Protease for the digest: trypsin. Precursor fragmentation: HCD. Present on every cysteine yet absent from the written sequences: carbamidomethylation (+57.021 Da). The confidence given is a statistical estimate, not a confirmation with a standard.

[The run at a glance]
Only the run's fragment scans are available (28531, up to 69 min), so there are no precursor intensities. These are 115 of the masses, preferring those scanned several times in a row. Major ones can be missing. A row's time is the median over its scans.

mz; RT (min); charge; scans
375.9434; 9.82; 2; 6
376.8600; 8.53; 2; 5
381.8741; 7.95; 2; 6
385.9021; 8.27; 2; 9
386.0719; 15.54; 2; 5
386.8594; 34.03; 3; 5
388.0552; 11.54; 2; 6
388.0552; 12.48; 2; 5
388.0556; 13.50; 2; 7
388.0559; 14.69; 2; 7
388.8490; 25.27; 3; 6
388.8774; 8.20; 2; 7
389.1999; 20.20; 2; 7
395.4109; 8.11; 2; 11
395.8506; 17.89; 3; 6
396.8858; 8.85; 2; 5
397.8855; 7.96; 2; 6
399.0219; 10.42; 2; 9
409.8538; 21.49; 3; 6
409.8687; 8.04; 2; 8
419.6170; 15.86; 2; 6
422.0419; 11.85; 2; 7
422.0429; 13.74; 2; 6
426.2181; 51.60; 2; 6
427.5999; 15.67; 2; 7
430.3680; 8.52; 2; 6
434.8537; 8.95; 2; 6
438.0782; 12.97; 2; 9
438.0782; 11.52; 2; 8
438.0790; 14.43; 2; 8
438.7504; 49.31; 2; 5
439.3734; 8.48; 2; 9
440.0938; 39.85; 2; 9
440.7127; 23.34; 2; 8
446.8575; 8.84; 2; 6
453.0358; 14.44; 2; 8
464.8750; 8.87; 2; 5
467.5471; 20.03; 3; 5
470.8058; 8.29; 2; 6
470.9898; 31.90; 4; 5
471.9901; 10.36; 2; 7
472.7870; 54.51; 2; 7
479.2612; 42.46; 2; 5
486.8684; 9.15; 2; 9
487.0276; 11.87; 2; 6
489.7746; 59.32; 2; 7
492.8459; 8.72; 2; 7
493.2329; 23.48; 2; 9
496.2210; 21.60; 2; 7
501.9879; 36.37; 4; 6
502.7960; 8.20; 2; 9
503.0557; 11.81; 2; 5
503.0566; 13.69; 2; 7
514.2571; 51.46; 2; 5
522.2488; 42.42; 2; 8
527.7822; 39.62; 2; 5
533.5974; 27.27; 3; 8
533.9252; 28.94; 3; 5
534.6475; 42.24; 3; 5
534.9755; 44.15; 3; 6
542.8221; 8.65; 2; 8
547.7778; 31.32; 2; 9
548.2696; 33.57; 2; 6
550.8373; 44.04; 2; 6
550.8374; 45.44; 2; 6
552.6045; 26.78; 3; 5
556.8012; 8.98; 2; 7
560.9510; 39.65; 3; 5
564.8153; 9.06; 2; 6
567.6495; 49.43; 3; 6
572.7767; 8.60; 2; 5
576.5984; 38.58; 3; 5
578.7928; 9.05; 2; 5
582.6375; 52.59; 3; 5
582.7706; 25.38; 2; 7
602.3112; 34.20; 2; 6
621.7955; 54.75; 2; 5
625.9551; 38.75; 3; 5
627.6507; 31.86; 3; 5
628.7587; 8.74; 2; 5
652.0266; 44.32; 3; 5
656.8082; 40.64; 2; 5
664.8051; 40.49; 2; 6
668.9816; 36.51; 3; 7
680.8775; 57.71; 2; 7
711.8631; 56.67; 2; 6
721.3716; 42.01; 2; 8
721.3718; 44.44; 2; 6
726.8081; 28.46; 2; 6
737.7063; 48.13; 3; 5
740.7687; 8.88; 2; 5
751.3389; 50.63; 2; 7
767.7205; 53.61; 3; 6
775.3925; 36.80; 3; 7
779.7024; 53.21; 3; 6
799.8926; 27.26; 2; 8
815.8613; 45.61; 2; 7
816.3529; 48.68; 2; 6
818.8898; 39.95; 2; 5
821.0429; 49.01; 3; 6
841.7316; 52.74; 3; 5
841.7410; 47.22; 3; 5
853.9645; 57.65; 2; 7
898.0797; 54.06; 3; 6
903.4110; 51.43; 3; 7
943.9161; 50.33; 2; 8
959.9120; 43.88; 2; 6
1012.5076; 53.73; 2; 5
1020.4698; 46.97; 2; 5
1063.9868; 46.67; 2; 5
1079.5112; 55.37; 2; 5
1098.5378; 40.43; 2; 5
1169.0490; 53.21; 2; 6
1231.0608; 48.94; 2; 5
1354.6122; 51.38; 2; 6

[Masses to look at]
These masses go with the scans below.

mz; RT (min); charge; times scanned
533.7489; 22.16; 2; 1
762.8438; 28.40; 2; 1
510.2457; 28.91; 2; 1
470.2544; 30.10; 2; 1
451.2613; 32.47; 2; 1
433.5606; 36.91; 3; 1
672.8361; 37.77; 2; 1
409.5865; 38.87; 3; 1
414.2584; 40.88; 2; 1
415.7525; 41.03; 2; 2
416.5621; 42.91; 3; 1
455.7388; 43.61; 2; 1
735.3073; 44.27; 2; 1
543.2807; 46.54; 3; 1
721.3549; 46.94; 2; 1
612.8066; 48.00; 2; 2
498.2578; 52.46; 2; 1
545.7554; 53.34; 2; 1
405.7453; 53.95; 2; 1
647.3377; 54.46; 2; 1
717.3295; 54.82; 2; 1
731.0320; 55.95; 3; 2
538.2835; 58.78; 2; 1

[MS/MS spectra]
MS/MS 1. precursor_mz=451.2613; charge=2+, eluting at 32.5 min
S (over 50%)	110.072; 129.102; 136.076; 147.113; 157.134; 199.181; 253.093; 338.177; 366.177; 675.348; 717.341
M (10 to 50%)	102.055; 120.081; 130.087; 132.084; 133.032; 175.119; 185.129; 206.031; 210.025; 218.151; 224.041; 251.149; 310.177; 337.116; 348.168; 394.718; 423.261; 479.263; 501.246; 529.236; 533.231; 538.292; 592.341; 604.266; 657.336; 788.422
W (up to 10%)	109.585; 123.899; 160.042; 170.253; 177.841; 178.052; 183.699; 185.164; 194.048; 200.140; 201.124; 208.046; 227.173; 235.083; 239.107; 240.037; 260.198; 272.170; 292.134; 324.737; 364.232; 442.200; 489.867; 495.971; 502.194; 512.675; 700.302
Possible identities: {"LIHDIYK": "99%"}
Annotation: 147.113 [y1 +K]; 310.177 [y2 +Y]; 423.261 [y3 +I]; 538.292 [y4 +D]; 675.348 [y5 +H]; 338.177 [y5^2]; 788.422 [y6 +I]; 394.718 [y6^2]; 227.173 [b2 +LI]; 364.232 [b3 +H]; 479.263 [b4 +D]; 592.341 [b5 +I]; 129.102 [y1-H2O]; 130.087 [y1-NH3]; 657.336 [y5-H2O]; 199.181 [a2]; 251.149 [IH internal]; 253.093 [HD internal]; 366.177 [IHD internal]; 110.072 [immonium H]; 136.076 [immonium Y]

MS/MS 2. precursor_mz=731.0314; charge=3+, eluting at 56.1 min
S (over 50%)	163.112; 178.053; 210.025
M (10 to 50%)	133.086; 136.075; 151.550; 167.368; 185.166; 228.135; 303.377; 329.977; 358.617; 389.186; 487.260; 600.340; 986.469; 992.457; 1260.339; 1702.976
Possible identities: unassigned

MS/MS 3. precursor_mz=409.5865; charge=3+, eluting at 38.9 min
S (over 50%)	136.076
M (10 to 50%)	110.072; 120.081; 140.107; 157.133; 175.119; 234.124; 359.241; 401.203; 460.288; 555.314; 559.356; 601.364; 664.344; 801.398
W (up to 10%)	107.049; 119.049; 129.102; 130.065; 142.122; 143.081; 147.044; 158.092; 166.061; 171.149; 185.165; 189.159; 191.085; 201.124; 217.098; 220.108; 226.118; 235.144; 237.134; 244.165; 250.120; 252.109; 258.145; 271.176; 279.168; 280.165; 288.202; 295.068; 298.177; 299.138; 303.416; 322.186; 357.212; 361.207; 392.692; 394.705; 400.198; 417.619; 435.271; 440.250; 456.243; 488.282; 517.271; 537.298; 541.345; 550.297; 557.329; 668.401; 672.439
Possible identities: {"KEPTVIVTALR": "99%"}
Annotation: 175.119 [y1 +R]; 288.202 [y2 +L]; 359.241 [y3 +A]; 460.288 [y4 +T]; 559.356 [y5 +V]; 672.439 [y6 +I]; 258.145 [b2 +KE]; 456.243 [b4 +PT]; 555.314 [b5 +V]; 668.401 [b6 +I]; 158.092 [y1-NH3]; 271.176 [y2-NH3]; 541.345 [y5-H2O]; 537.298 [b5-H2O]; 280.165 [PTV-H2O internal]; 298.177 [PTV internal]

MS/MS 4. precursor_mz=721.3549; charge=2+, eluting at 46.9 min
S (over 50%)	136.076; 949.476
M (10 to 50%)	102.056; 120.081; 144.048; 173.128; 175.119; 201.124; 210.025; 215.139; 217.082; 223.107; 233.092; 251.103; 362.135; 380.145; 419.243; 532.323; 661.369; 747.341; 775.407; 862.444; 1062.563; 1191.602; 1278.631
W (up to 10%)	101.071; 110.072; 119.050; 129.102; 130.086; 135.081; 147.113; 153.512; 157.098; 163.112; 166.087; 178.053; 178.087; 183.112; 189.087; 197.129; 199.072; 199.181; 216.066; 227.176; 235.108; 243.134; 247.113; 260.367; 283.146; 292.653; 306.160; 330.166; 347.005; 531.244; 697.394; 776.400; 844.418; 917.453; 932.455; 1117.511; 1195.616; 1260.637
Possible identities: {"YSELSSNELLMR": "99%"}
Annotation: 175.119 [y1 +R]; 306.160 [y2 +M]; 419.243 [y3 +L]; 532.323 [y4 +L]; 661.369 [y5 +E]; 775.407 [y6 +N]; 862.444 [y7 +S]; 949.476 [y8 +S]; 1062.563 [y9 +L]; 1191.602 [y10 +E]; 1278.631 [y11 +S]; 251.103 [b2 +YS]; 380.145 [b3 +E]; 932.455 [y8-NH3]; 1260.637 [y11-H2O]; 233.092 [b2-H2O]; 362.135 [b3-H2O]; 223.107 [a2]; 173.128 [LS-CO internal]; 183.112 [LS-H2O internal]; 189.087 [SE-CO internal]; 199.072 [SE-H2O internal]; 199.181 [LL-CO internal]; 201.124 [LS internal]; 215.139 [EL-CO internal]; 217.082 [SE internal]; 227.176 [LL internal]; 243.134 [EL internal]; 330.166 [SEL internal]; 102.056 [immonium E]; 136.076 [immonium Y]

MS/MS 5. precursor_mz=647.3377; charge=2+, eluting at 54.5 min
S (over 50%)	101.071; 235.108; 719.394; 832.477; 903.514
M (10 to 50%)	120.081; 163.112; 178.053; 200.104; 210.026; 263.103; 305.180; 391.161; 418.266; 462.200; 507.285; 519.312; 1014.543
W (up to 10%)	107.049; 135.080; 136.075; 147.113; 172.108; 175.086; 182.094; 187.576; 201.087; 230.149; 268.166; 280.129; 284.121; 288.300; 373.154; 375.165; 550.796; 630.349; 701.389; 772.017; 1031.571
Possible identities: {"DFQAIAETLGTK": "99%"}
Annotation: 147.113 [y1 +K]; 305.180 [y3 +GT]; 418.266 [y4 +L]; 519.312 [y5 +T]; 719.394 [y7 +AE]; 832.477 [y8 +I]; 903.514 [y9 +A]; 1031.571 [y10 +Q]; 263.103 [b2 +DF]; 391.161 [b3 +Q]; 462.200 [b4 +A]; 230.149 [y2-H2O]; 630.349 [y6-H2O]; 701.389 [y7-H2O]; 1014.543 [y10-NH3]; 507.285 [y10-H2O^2]; 373.154 [b3-H2O]; 235.108 [a2]; 172.108 [QA-CO internal]; 200.104 [QA internal]; 201.087 [AE internal]; 101.071 [immonium Q]; 120.081 [immonium F]

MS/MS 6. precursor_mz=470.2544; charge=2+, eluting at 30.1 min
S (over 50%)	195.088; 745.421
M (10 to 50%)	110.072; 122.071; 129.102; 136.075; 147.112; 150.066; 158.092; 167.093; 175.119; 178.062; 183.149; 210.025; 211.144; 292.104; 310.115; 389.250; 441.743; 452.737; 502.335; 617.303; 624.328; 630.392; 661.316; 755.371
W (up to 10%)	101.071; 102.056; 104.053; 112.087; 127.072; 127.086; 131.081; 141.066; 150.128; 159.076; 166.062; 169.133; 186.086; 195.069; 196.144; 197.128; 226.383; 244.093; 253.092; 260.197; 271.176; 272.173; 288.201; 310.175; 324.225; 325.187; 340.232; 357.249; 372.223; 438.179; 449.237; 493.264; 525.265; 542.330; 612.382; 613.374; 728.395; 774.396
Possible identities: {"GHDQLTLR": "99%"}
Annotation: 175.119 [y1 +R]; 288.201 [y2 +L]; 389.250 [y3 +T]; 502.335 [y4 +L]; 630.392 [y5 +Q]; 745.421 [y6 +D]; 441.743 [y7^2 +H]; 195.088 [b2 +GH]; 310.115 [b3 +D]; 158.092 [y1-NH3]; 271.176 [y2-NH3]; 372.223 [y3-NH3]; 612.382 [y5-H2O]; 728.395 [y6-NH3]; 292.104 [b3-H2O]; 167.093 [a2]; 244.093 [DQ internal]; 253.092 [HD internal]; 101.071 [immonium Q]; 110.072 [immonium H]; 112.087 [immonium R-NH3]

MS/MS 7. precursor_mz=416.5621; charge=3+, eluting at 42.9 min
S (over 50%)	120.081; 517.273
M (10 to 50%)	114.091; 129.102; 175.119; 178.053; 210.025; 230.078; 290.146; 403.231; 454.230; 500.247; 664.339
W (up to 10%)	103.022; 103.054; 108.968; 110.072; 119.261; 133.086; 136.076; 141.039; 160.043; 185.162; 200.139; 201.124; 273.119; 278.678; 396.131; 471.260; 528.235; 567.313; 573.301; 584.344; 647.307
Possible identities: {"LKDNLFNLDR": "95%"}
Annotation: 175.119 [y1 +R]; 290.146 [y2 +D]; 403.231 [y3 +L]; 517.273 [y4 +N]; 664.339 [y5 +F]; 471.260 [b4]; 584.344 [b5 +L]; 273.119 [y2-NH3]; 500.247 [y4-NH3]; 647.307 [y5-NH3]; 454.230 [b4-NH3]; 567.313 [b5-NH3]; 230.078 [DN internal]; 120.081 [immonium F]

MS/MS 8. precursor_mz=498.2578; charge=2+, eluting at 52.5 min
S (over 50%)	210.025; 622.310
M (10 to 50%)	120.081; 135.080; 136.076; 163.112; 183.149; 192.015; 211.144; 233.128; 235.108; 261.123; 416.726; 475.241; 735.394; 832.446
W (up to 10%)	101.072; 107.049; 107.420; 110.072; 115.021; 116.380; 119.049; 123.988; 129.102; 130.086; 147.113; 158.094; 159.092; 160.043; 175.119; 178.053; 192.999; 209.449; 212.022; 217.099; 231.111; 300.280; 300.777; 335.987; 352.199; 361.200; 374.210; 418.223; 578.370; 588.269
Possible identities: {"YPLFGGWR": "99%"}
Annotation: 175.119 [y1 +R]; 361.200 [y2 +W]; 418.223 [y3 +G]; 475.241 [y4 +G]; 622.310 [y5 +F]; 735.394 [y6 +L]; 832.446 [y7 +P]; 416.726 [y7^2]; 261.123 [b2 +YP]; 374.210 [b3 +L]; 158.094 [y1-NH3]; 233.128 [a2]; 183.149 [PL-CO internal]; 211.144 [PL internal]; 120.081 [immonium F]; 136.076 [immonium Y]; 159.092 [immonium W]

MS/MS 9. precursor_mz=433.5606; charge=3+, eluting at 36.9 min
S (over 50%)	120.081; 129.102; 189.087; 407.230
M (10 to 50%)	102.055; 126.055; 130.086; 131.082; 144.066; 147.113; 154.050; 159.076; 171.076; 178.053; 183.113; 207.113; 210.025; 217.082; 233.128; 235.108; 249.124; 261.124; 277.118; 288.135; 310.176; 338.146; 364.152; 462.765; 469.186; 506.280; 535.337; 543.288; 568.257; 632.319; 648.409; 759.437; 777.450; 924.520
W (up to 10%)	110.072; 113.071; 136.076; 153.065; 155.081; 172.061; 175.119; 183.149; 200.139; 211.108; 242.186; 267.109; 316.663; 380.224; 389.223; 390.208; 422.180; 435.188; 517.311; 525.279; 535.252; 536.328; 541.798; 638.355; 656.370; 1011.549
Possible identities: {"SEASFEIKPYK": "99%"}
Annotation: 147.113 [y1 +K]; 310.176 [y2 +Y]; 407.230 [y3 +P]; 648.409 [y5 +IK]; 777.450 [y6 +E]; 924.520 [y7 +F]; 462.765 [y7^2]; 1011.549 [y8 +S]; 506.280 [y8^2]; 541.798 [y9^2 +A]; 217.082 [b2 +SE]; 129.102 [y1-H2O]; 130.086 [y1-NH3]; 517.311 [y4-H2O]; 759.437 [y6-H2O]; 380.224 [y6-H2O^2]; 189.087 [a2]; 131.082 [AS-CO internal]; 159.076 [AS internal]; 207.113 [SF-CO internal]; 233.128 [PY-CO internal]; 235.108 [SF internal]; 242.186 [IK internal]; 249.124 [FE-CO internal]; 261.124 [PY internal]; 277.118 [FE internal]; 364.152 [SFE internal]; 435.188 [EASF internal]; 102.055 [immonium E]; 120.081 [immonium F]; 136.076 [immonium Y]
Likely interfering peptide: EHAMVVPLCSR, 3+, precursor 433.55. Ions: 175.119 [y1]; 267.109 [b2]; 338.146 [b3]; 422.180 [y3]; 469.186 [b4]; 568.257 [b5]; 632.319 [y5]

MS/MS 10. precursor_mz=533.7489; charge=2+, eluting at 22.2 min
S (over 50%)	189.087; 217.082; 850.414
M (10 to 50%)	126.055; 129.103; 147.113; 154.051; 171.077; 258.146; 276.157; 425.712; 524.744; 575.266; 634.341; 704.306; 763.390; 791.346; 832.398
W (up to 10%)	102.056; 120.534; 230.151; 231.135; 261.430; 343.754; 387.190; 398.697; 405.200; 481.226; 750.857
Possible identities: {"SESETKEEK": "99%"}
Annotation: 147.113 [y1 +K]; 276.157 [y2 +E]; 405.200 [y3 +E]; 634.341 [y5 +TK]; 763.390 [y6 +E]; 850.414 [y7 +S]; 425.712 [y7^2]; 217.082 [b2 +SE]; 791.346 [b7]; 129.103 [y1-H2O]; 258.146 [y2-H2O]; 387.190 [y3-H2O]; 832.398 [y7-H2O]; 481.226 [y8-H2O^2]; 189.087 [a2]; 524.744 [p-H2O^2]; 230.151 [TK internal]; 102.056 [immonium E]

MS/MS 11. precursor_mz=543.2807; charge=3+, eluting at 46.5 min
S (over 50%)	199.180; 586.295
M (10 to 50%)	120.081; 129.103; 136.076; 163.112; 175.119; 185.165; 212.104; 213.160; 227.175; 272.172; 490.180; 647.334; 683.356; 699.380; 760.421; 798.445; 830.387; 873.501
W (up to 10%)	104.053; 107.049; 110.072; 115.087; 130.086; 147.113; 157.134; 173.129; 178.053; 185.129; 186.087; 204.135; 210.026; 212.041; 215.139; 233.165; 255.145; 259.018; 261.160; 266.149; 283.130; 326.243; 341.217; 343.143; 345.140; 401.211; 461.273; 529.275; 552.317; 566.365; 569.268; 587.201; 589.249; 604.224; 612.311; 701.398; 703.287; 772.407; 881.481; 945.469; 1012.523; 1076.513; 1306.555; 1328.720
Possible identities: {"LINPNMM(+15.99)VLGQEPR": "98%"}
Annotation: 175.119 [y1 +R]; 272.172 [y2 +P]; 401.211 [y3 +E]; 529.275 [y4 +Q]; 586.295 [y5 +G]; 699.380 [y6 +L]; 798.445 [y7 +V]; 945.469 [y8 +M(+15.99)]; 1076.513 [y9 +M]; 227.175 [b2 +LI]; 341.217 [b3 +N]; 552.317 [b5 +PN]; 683.356 [b6 +M]; 830.387 [b7 +M(+15.99)]; 255.145 [y2-NH3]; 569.268 [y5-NH3]; 881.481 [y8-CH4SO]; 1012.523 [y9-CH4SO]; 199.180 [a2]; 186.087 [GQ internal]; 212.104 [NP internal]; 343.143 [PNM internal]; 490.180 [PNMM(+15.99) internal]; 589.249 [PNMM(+15.99)V internal]; 104.053 [immonium M]
Likely interfering peptide: LVLLGESAVGK, 2+, precursor 543.33. Ions: 147.113 [y1]; 204.135 [y2]; 213.160 [b2]; 326.243 [b3]; 461.273 [y5]; 647.334 [y7]; 760.421 [y8]; 873.501 [y9]

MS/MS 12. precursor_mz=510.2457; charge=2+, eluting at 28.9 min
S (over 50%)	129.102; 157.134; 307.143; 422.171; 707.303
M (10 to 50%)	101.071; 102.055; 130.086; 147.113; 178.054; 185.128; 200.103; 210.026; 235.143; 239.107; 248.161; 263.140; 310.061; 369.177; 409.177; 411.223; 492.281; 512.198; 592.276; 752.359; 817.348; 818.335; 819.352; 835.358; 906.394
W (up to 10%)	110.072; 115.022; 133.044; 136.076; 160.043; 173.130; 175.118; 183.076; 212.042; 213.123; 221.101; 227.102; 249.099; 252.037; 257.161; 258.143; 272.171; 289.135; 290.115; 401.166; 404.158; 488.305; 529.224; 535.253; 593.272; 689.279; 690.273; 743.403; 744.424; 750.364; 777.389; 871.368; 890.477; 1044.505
Possible identities: {"IAQN(+0.98)GIDCK": "99%"}
Annotation: 147.113 [y1 +K]; 307.143 [y2 +C]; 422.171 [y3 +D]; 535.253 [y4 +I]; 592.276 [y5 +G]; 707.303 [y6 +N(+0.98)]; 835.358 [y7 +Q]; 906.394 [y8 +A]; 185.128 [b2 +IA]; 129.102 [y1-H2O]; 130.086 [y1-NH3]; 289.135 [y2-H2O]; 290.115 [y2-NH3]; 404.158 [y3-H2O]; 690.273 [y6-NH3]; 817.348 [y7-H2O]; 818.335 [y7-NH3]; 409.177 [y7-H2O^2]; 157.134 [a2]; 200.103 [AQ internal]; 401.166 [N(+0.98)GID internal]; 101.071 [immonium Q]; 133.044 [immonium C(cam)]

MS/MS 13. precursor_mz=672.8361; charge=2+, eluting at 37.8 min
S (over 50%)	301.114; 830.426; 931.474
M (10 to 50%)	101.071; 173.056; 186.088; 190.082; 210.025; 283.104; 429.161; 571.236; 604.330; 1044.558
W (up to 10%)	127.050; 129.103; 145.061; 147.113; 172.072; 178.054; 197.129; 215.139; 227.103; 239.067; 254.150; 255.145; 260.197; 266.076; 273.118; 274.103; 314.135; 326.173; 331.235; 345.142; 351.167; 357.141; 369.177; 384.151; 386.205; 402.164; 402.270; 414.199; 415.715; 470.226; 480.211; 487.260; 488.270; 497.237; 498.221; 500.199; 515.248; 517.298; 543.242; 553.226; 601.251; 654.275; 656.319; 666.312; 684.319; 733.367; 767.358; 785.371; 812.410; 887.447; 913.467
Possible identities: {"DGQITPESDAALK": "99%"}
Annotation: 147.113 [y1 +K]; 260.197 [y2 +L]; 331.235 [y3 +A]; 402.270 [y4 +A]; 517.298 [y5 +D]; 604.330 [y6 +S]; 733.367 [y7 +E]; 830.426 [y8 +P]; 415.715 [y8^2]; 931.474 [y9 +T]; 1044.558 [y10 +I]; 173.056 [b2 +DG]; 301.114 [b3 +Q]; 414.199 [b4 +I]; 515.248 [b5 +T]; 129.103 [y1-H2O]; 812.410 [y8-H2O]; 913.467 [y9-H2O]; 283.104 [b3-H2O]; 497.237 [b5-H2O]; 498.221 [b5-NH3]; 145.061 [a2]; 273.118 [a3]; 386.205 [a4]; 186.088 [GQ internal]; 197.129 [IT-H2O internal]; 215.139 [IT internal]; 227.103 [PE internal]; 274.103 [SDA internal]; 314.135 [PES internal]; 345.142 [SDAA internal]; 429.161 [PESD internal]; 500.199 [PESDA internal]; 571.236 [PESDAA internal]; 101.071 [immonium Q]

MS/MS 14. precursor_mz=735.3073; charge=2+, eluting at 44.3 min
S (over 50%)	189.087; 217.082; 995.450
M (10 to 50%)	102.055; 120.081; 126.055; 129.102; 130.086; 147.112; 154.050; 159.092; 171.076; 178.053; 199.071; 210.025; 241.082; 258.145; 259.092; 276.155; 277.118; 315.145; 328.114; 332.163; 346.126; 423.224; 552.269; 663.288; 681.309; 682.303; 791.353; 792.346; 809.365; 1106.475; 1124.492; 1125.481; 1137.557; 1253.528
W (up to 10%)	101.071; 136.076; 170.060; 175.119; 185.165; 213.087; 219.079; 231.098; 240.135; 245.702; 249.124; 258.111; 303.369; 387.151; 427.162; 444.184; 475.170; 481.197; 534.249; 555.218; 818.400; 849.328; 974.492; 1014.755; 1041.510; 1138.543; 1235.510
Possible identities: {"SEEEWQEEFEK": "99%"}
Annotation: 147.112 [y1 +K]; 276.155 [y2 +E]; 423.224 [y3 +F]; 552.269 [y4 +E]; 681.309 [y5 +E]; 809.365 [y6 +Q]; 995.450 [y7 +W]; 1124.492 [y8 +E]; 1253.528 [y9 +E]; 217.082 [b2 +SE]; 346.126 [b3 +E]; 475.170 [b4 +E]; 129.102 [y1-H2O]; 130.086 [y1-NH3]; 258.145 [y2-H2O]; 534.249 [y4-H2O]; 663.288 [y5-H2O]; 791.353 [y6-H2O]; 792.346 [y6-NH3]; 1106.475 [y8-H2O]; 1235.510 [y9-H2O]; 199.071 [b2-H2O]; 328.114 [b3-H2O]; 189.087 [a2]; 231.098 [EE-CO internal]; 241.082 [EE-H2O internal]; 249.124 [EF-CO internal]; 258.111 [QE internal]; 259.092 [EE internal]; 277.118 [EF internal]; 315.145 [WQ internal]; 387.151 [QEE internal]; 101.071 [immonium Q]; 102.055 [immonium E]; 120.081 [immonium F]; 159.092 [immonium W]

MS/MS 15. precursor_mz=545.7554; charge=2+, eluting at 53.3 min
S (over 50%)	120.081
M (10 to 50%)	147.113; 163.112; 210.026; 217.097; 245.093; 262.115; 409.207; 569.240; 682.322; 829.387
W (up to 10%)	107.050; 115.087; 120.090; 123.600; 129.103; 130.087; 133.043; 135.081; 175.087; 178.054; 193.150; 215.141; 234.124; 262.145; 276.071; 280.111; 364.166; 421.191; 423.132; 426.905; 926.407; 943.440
Possible identities: {"FNFICFDK": "98%"}
Annotation: 147.113 [y1 +K]; 409.207 [y3 +FD]; 569.240 [y4 +C]; 682.322 [y5 +I]; 829.387 [y6 +F]; 943.440 [y7 +N]; 262.115 [b2 +FN]; 129.103 [y1-H2O]; 130.087 [y1-NH3]; 926.407 [y7-NH3]; 245.093 [b2-NH3]; 234.124 [a2]; 421.191 [FIC internal]; 423.132 [CFD internal]; 120.081 [immonium F]; 133.043 [immonium C(cam)]

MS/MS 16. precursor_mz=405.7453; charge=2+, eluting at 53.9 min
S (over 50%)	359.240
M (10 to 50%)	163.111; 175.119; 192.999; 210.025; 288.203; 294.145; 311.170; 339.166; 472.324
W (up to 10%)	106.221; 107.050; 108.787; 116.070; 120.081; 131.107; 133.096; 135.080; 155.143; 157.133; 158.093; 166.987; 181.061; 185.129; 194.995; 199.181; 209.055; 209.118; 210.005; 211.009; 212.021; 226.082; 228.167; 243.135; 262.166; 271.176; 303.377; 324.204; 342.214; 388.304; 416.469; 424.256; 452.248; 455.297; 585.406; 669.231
Possible identities: {"(-17.03)-QNLIALR": "99%"}
Annotation: 175.119 [y1 +R]; 288.203 [y2 +L]; 359.240 [y3 +A]; 472.324 [y4 +I]; 585.406 [y5 +L]; 226.082 [b2 +(-17.03)-QN]; 339.166 [b3 +L]; 452.248 [b4 +I]; 158.093 [y1-NH3]; 271.176 [y2-NH3]; 342.214 [y3-NH3]; 455.297 [y4-NH3]; 209.055 [b2-NH3]; 311.170 [a3]; 424.256 [a4]; 157.133 [IA-CO internal]; 185.129 [IA internal]

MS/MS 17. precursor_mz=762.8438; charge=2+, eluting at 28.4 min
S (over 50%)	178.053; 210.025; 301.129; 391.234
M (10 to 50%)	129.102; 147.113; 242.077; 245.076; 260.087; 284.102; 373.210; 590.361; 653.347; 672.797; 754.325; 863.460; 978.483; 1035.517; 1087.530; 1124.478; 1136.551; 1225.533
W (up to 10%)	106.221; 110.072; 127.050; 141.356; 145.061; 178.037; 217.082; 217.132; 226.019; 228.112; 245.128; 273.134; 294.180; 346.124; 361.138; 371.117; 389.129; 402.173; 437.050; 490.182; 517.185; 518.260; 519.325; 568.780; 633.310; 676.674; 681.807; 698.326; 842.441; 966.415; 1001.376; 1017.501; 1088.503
Possible identities: {"GSDETGDGSEAKPFK": "99%"}
Annotation: 147.113 [y1 +K]; 294.180 [y2 +F]; 391.234 [y3 +P]; 519.325 [y4 +K]; 590.361 [y5 +A]; 863.460 [y8 +GSE]; 978.483 [y9 +D]; 1035.517 [y10 +G]; 518.260 [y10^2]; 1136.551 [y11 +T]; 568.780 [y11^2]; 633.310 [y12^2 +E]; 145.061 [b2 +GS]; 260.087 [b3 +D]; 389.129 [b4 +E]; 490.182 [b5 +T]; 129.102 [y1-H2O]; 1017.501 [y10-H2O]; 681.807 [y13-H2O^2]; 127.050 [b2-H2O]; 242.077 [b3-H2O]; 371.117 [b4-H2O]; 361.138 [a4]; 754.325 [p-NH3^2]; 217.082 [SE internal]; 217.132 [PF-CO internal]; 245.076 [DE internal]; 245.128 [PF internal]; 346.124 [DET internal]

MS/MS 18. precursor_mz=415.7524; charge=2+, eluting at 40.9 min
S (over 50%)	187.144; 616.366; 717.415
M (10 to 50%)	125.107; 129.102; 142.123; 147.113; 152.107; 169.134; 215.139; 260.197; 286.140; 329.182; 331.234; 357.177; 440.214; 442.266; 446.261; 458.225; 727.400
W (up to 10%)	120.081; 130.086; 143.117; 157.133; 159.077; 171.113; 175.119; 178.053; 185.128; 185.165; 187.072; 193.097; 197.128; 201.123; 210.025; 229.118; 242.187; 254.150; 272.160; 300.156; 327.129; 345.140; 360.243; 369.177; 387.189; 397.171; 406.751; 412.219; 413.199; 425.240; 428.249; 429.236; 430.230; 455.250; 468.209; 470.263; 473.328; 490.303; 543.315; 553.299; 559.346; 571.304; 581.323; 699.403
Possible identities: {"LTGIDALK": "99%"}
Annotation: 147.113 [y1 +K]; 260.197 [y2 +L]; 331.234 [y3 +A]; 446.261 [y4 +D]; 559.346 [y5 +I]; 616.366 [y6 +G]; 717.415 [y7 +T]; 215.139 [b2 +LT]; 272.160 [b3 +G]; 571.304 [b6 +IDA]; 129.102 [y1-H2O]; 130.086 [y1-NH3]; 242.187 [y2-H2O]; 428.249 [y4-H2O]; 429.236 [y4-NH3]; 699.403 [y7-H2O]; 197.128 [b2-H2O]; 254.150 [b3-H2O]; 553.299 [b6-H2O]; 187.144 [a2]; 543.315 [a6]; 406.751 [p-H2O^2]; 143.117 [GI-CO internal]; 157.133 [AL-CO internal]; 159.077 [TG internal]; 171.113 [GI internal]; 185.128 [AL internal]; 187.072 [DA internal]; 201.123 [ID-CO internal]; 229.118 [ID internal]; 286.140 [GID internal]; 300.156 [IDA internal]; 357.177 [GIDA internal]; 387.189 [TGID internal]

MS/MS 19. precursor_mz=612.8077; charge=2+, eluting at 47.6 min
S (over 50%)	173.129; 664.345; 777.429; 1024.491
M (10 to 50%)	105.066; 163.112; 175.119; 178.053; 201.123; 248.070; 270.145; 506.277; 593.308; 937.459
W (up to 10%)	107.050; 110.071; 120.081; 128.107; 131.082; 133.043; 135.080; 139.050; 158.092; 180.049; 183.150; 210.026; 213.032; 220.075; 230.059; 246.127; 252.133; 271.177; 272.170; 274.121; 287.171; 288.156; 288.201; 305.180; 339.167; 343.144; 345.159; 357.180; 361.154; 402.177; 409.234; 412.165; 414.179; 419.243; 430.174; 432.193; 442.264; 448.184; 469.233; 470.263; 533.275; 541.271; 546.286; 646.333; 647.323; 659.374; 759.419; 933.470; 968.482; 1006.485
Possible identities: {"SLSCLASSMIR": "99%"}
Annotation: 175.119 [y1 +R]; 288.201 [y2 +I]; 419.243 [y3 +M]; 506.277 [y4 +S]; 593.308 [y5 +S]; 664.345 [y6 +A]; 777.429 [y7 +L]; 937.459 [y8 +C]; 469.233 [y8^2]; 1024.491 [y9 +S]; 201.123 [b2 +SL]; 288.156 [b3 +S]; 448.184 [b4 +C]; 158.092 [y1-NH3]; 271.177 [y2-NH3]; 646.333 [y6-H2O]; 647.323 [y6-NH3]; 759.419 [y7-H2O]; 1006.485 [y9-H2O]; 270.145 [b3-H2O]; 430.174 [b4-H2O]; 173.129 [a2]; 220.075 [SC-CO internal]; 230.059 [SC-H2O internal]; 246.127 [CL-CO internal]; 248.070 [SC internal]; 274.121 [CL internal]; 343.144 [LSC-H2O internal]; 345.159 [CLA internal]; 361.154 [LSC internal]; 432.193 [SCLA internal]; 133.043 [immonium C(cam)]

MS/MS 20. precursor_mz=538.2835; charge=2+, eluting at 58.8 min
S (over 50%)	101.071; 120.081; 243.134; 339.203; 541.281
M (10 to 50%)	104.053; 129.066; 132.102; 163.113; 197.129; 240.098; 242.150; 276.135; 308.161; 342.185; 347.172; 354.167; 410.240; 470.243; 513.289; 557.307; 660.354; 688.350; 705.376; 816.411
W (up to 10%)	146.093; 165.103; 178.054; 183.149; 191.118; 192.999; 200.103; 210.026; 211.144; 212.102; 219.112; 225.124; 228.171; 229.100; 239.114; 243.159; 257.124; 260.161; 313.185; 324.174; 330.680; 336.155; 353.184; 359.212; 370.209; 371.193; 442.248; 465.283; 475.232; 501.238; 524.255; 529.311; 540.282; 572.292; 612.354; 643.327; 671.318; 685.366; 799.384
Possible identities: {"MPLQAFQQL": "99%"}
Annotation: 132.102 [y1 +L]; 260.161 [y2 +Q]; 229.100 [b2 +MP]; 342.185 [b3 +L]; 470.243 [b4 +Q]; 541.281 [b5 +A]; 688.350 [b6 +F]; 816.411 [b7 +Q]; 242.150 [y2-H2O]; 243.134 [y2-NH3]; 370.209 [y3-H2O]; 371.193 [y3-NH3]; 324.174 [b3-H2O]; 524.255 [b5-NH3]; 671.318 [b6-NH3]; 799.384 [b7-NH3]; 442.248 [a4]; 513.289 [a5]; 660.354 [a6]; 183.149 [PL-CO internal]; 191.118 [AF-CO internal]; 200.103 [QA internal]; 211.144 [PL internal]; 219.112 [AF internal]; 257.124 [QQ internal]; 276.135 [FQ internal]; 313.185 [LQA internal]; 339.203 [PLQ internal]; 347.172 [QAF internal]; 410.240 [PLQA internal]; 475.232 [QAFQ internal]; 557.307 [PLQAF internal]; 685.366 [PLQAFQ internal]; 101.071 [immonium Q]; 104.053 [immonium M]; 120.081 [immonium F]

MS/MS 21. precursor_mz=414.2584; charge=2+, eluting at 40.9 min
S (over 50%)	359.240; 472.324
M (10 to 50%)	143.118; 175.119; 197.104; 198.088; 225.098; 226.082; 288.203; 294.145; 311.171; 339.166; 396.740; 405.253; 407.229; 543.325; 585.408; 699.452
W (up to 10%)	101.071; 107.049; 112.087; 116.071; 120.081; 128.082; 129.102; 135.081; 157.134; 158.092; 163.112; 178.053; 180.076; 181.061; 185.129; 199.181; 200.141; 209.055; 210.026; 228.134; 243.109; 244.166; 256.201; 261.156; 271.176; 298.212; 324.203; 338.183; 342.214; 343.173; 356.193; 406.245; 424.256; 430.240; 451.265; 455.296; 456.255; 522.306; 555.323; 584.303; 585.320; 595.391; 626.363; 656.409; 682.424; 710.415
Relative to scan 16, the neutral mass is about 17.03 Da heavier. Shared peaks include that scan's y1, y2, y3, y4 and y5. Moved by the same mass: that scan's b2 to 243.109, b3 to 356.193.
Possible identities: {"QNLIALR": "99%"}
Annotation: 175.119 [y1 +R]; 288.203 [y2 +L]; 359.240 [y3 +A]; 472.324 [y4 +I]; 585.408 [y5 +L]; 699.452 [y6 +N]; 243.109 [b2 +QN]; 356.193 [b3 +L]; 158.092 [y1-NH3]; 271.176 [y2-NH3]; 342.214 [y3-NH3]; 455.296 [y4-NH3]; 682.424 [y6-NH3]; 225.098 [b2-H2O]; 226.082 [b2-NH3]; 338.183 [b3-H2O]; 339.166 [b3-NH3]; 451.265 [b4-H2O]; 522.306 [b5-H2O]; 101.071 [a1]; 405.253 [p-H2O^2]; 157.134 [IA-CO internal]; 185.129 [IA internal]; 200.141 [NL-CO internal]; 228.134 [NL internal]; 298.212 [LIA internal]; 112.087 [immonium R-NH3]
Likely interfering peptide: RADLVALEINK, 3+, precursor 414.58. Ions: 261.156 [y2]; 343.173 [b3]; 456.255 [b4]; 555.323 [b5]; 626.363 [b6]

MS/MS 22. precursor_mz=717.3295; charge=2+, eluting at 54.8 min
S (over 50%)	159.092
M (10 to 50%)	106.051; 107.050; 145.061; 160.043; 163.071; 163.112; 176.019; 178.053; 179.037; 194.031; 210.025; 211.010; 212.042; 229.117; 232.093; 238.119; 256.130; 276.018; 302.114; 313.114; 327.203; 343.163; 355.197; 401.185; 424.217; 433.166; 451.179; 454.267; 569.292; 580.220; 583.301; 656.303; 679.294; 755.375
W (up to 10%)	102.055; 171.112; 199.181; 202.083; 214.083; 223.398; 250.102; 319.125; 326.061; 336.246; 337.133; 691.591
Possible identities: no confident match

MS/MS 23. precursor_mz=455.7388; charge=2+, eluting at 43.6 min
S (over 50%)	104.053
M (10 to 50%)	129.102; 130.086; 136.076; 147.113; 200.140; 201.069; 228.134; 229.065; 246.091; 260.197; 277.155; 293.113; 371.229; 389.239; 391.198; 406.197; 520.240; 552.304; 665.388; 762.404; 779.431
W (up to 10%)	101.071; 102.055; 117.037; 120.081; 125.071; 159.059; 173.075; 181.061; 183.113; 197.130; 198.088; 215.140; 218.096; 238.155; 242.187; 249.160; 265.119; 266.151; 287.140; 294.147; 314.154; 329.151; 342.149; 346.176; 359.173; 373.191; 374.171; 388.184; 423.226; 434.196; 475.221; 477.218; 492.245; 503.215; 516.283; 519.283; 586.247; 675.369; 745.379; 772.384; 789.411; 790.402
Possible identities: {"MNLYELK": "99%"}
Annotation: 147.113 [y1 +K]; 260.197 [y2 +L]; 389.239 [y3 +E]; 552.304 [y4 +Y]; 665.388 [y5 +L]; 779.431 [y6 +N]; 246.091 [b2 +MN]; 359.173 [b3 +L]; 129.102 [y1-H2O]; 130.086 [y1-NH3]; 242.187 [y2-H2O]; 371.229 [y3-H2O]; 762.404 [y6-NH3]; 229.065 [b2-NH3]; 342.149 [b3-NH3]; 218.096 [a2]; 200.140 [NL-CO internal]; 228.134 [NL internal]; 249.160 [LY-CO internal]; 265.119 [YE-CO internal]; 277.155 [LY internal]; 293.113 [YE internal]; 388.184 [LYE-H2O internal]; 391.198 [NLY internal]; 406.197 [LYE internal]; 519.283 [LYEL internal]; 520.240 [NLYE internal]; 102.055 [immonium E]; 104.053 [immonium M]; 136.076 [immonium Y]

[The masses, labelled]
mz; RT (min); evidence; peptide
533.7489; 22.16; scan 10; SESETKEEK
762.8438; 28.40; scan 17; GSDETGDGSEAKPFK
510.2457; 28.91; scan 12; IAQN(+0.98)GIDCK
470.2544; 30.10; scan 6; GHDQLTLR
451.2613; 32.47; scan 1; LIHDIYK
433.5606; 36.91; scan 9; SEASFEIKPYK
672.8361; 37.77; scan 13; DGQITPESDAALK
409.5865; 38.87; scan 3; KEPTVIVTALR
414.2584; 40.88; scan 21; QNLIALR
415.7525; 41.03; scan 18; LTGIDALK
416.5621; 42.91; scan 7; LKDNLFNLDR
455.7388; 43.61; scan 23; MNLYELK
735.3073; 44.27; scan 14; SEEEWQEEFEK
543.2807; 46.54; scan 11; LINPNMM(+15.99)VLGQEPR
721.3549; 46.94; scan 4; YSELSSNELLMR
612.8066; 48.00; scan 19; SLSCLASSMIR
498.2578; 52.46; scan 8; YPLFGGWR
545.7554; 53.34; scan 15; FNFICFDK
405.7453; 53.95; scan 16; (-17.03)-QNLIALR
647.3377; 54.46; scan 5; DFQAIAETLGTK
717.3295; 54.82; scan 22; no label
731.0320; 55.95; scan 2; no label
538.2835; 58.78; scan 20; MPLQAFQQL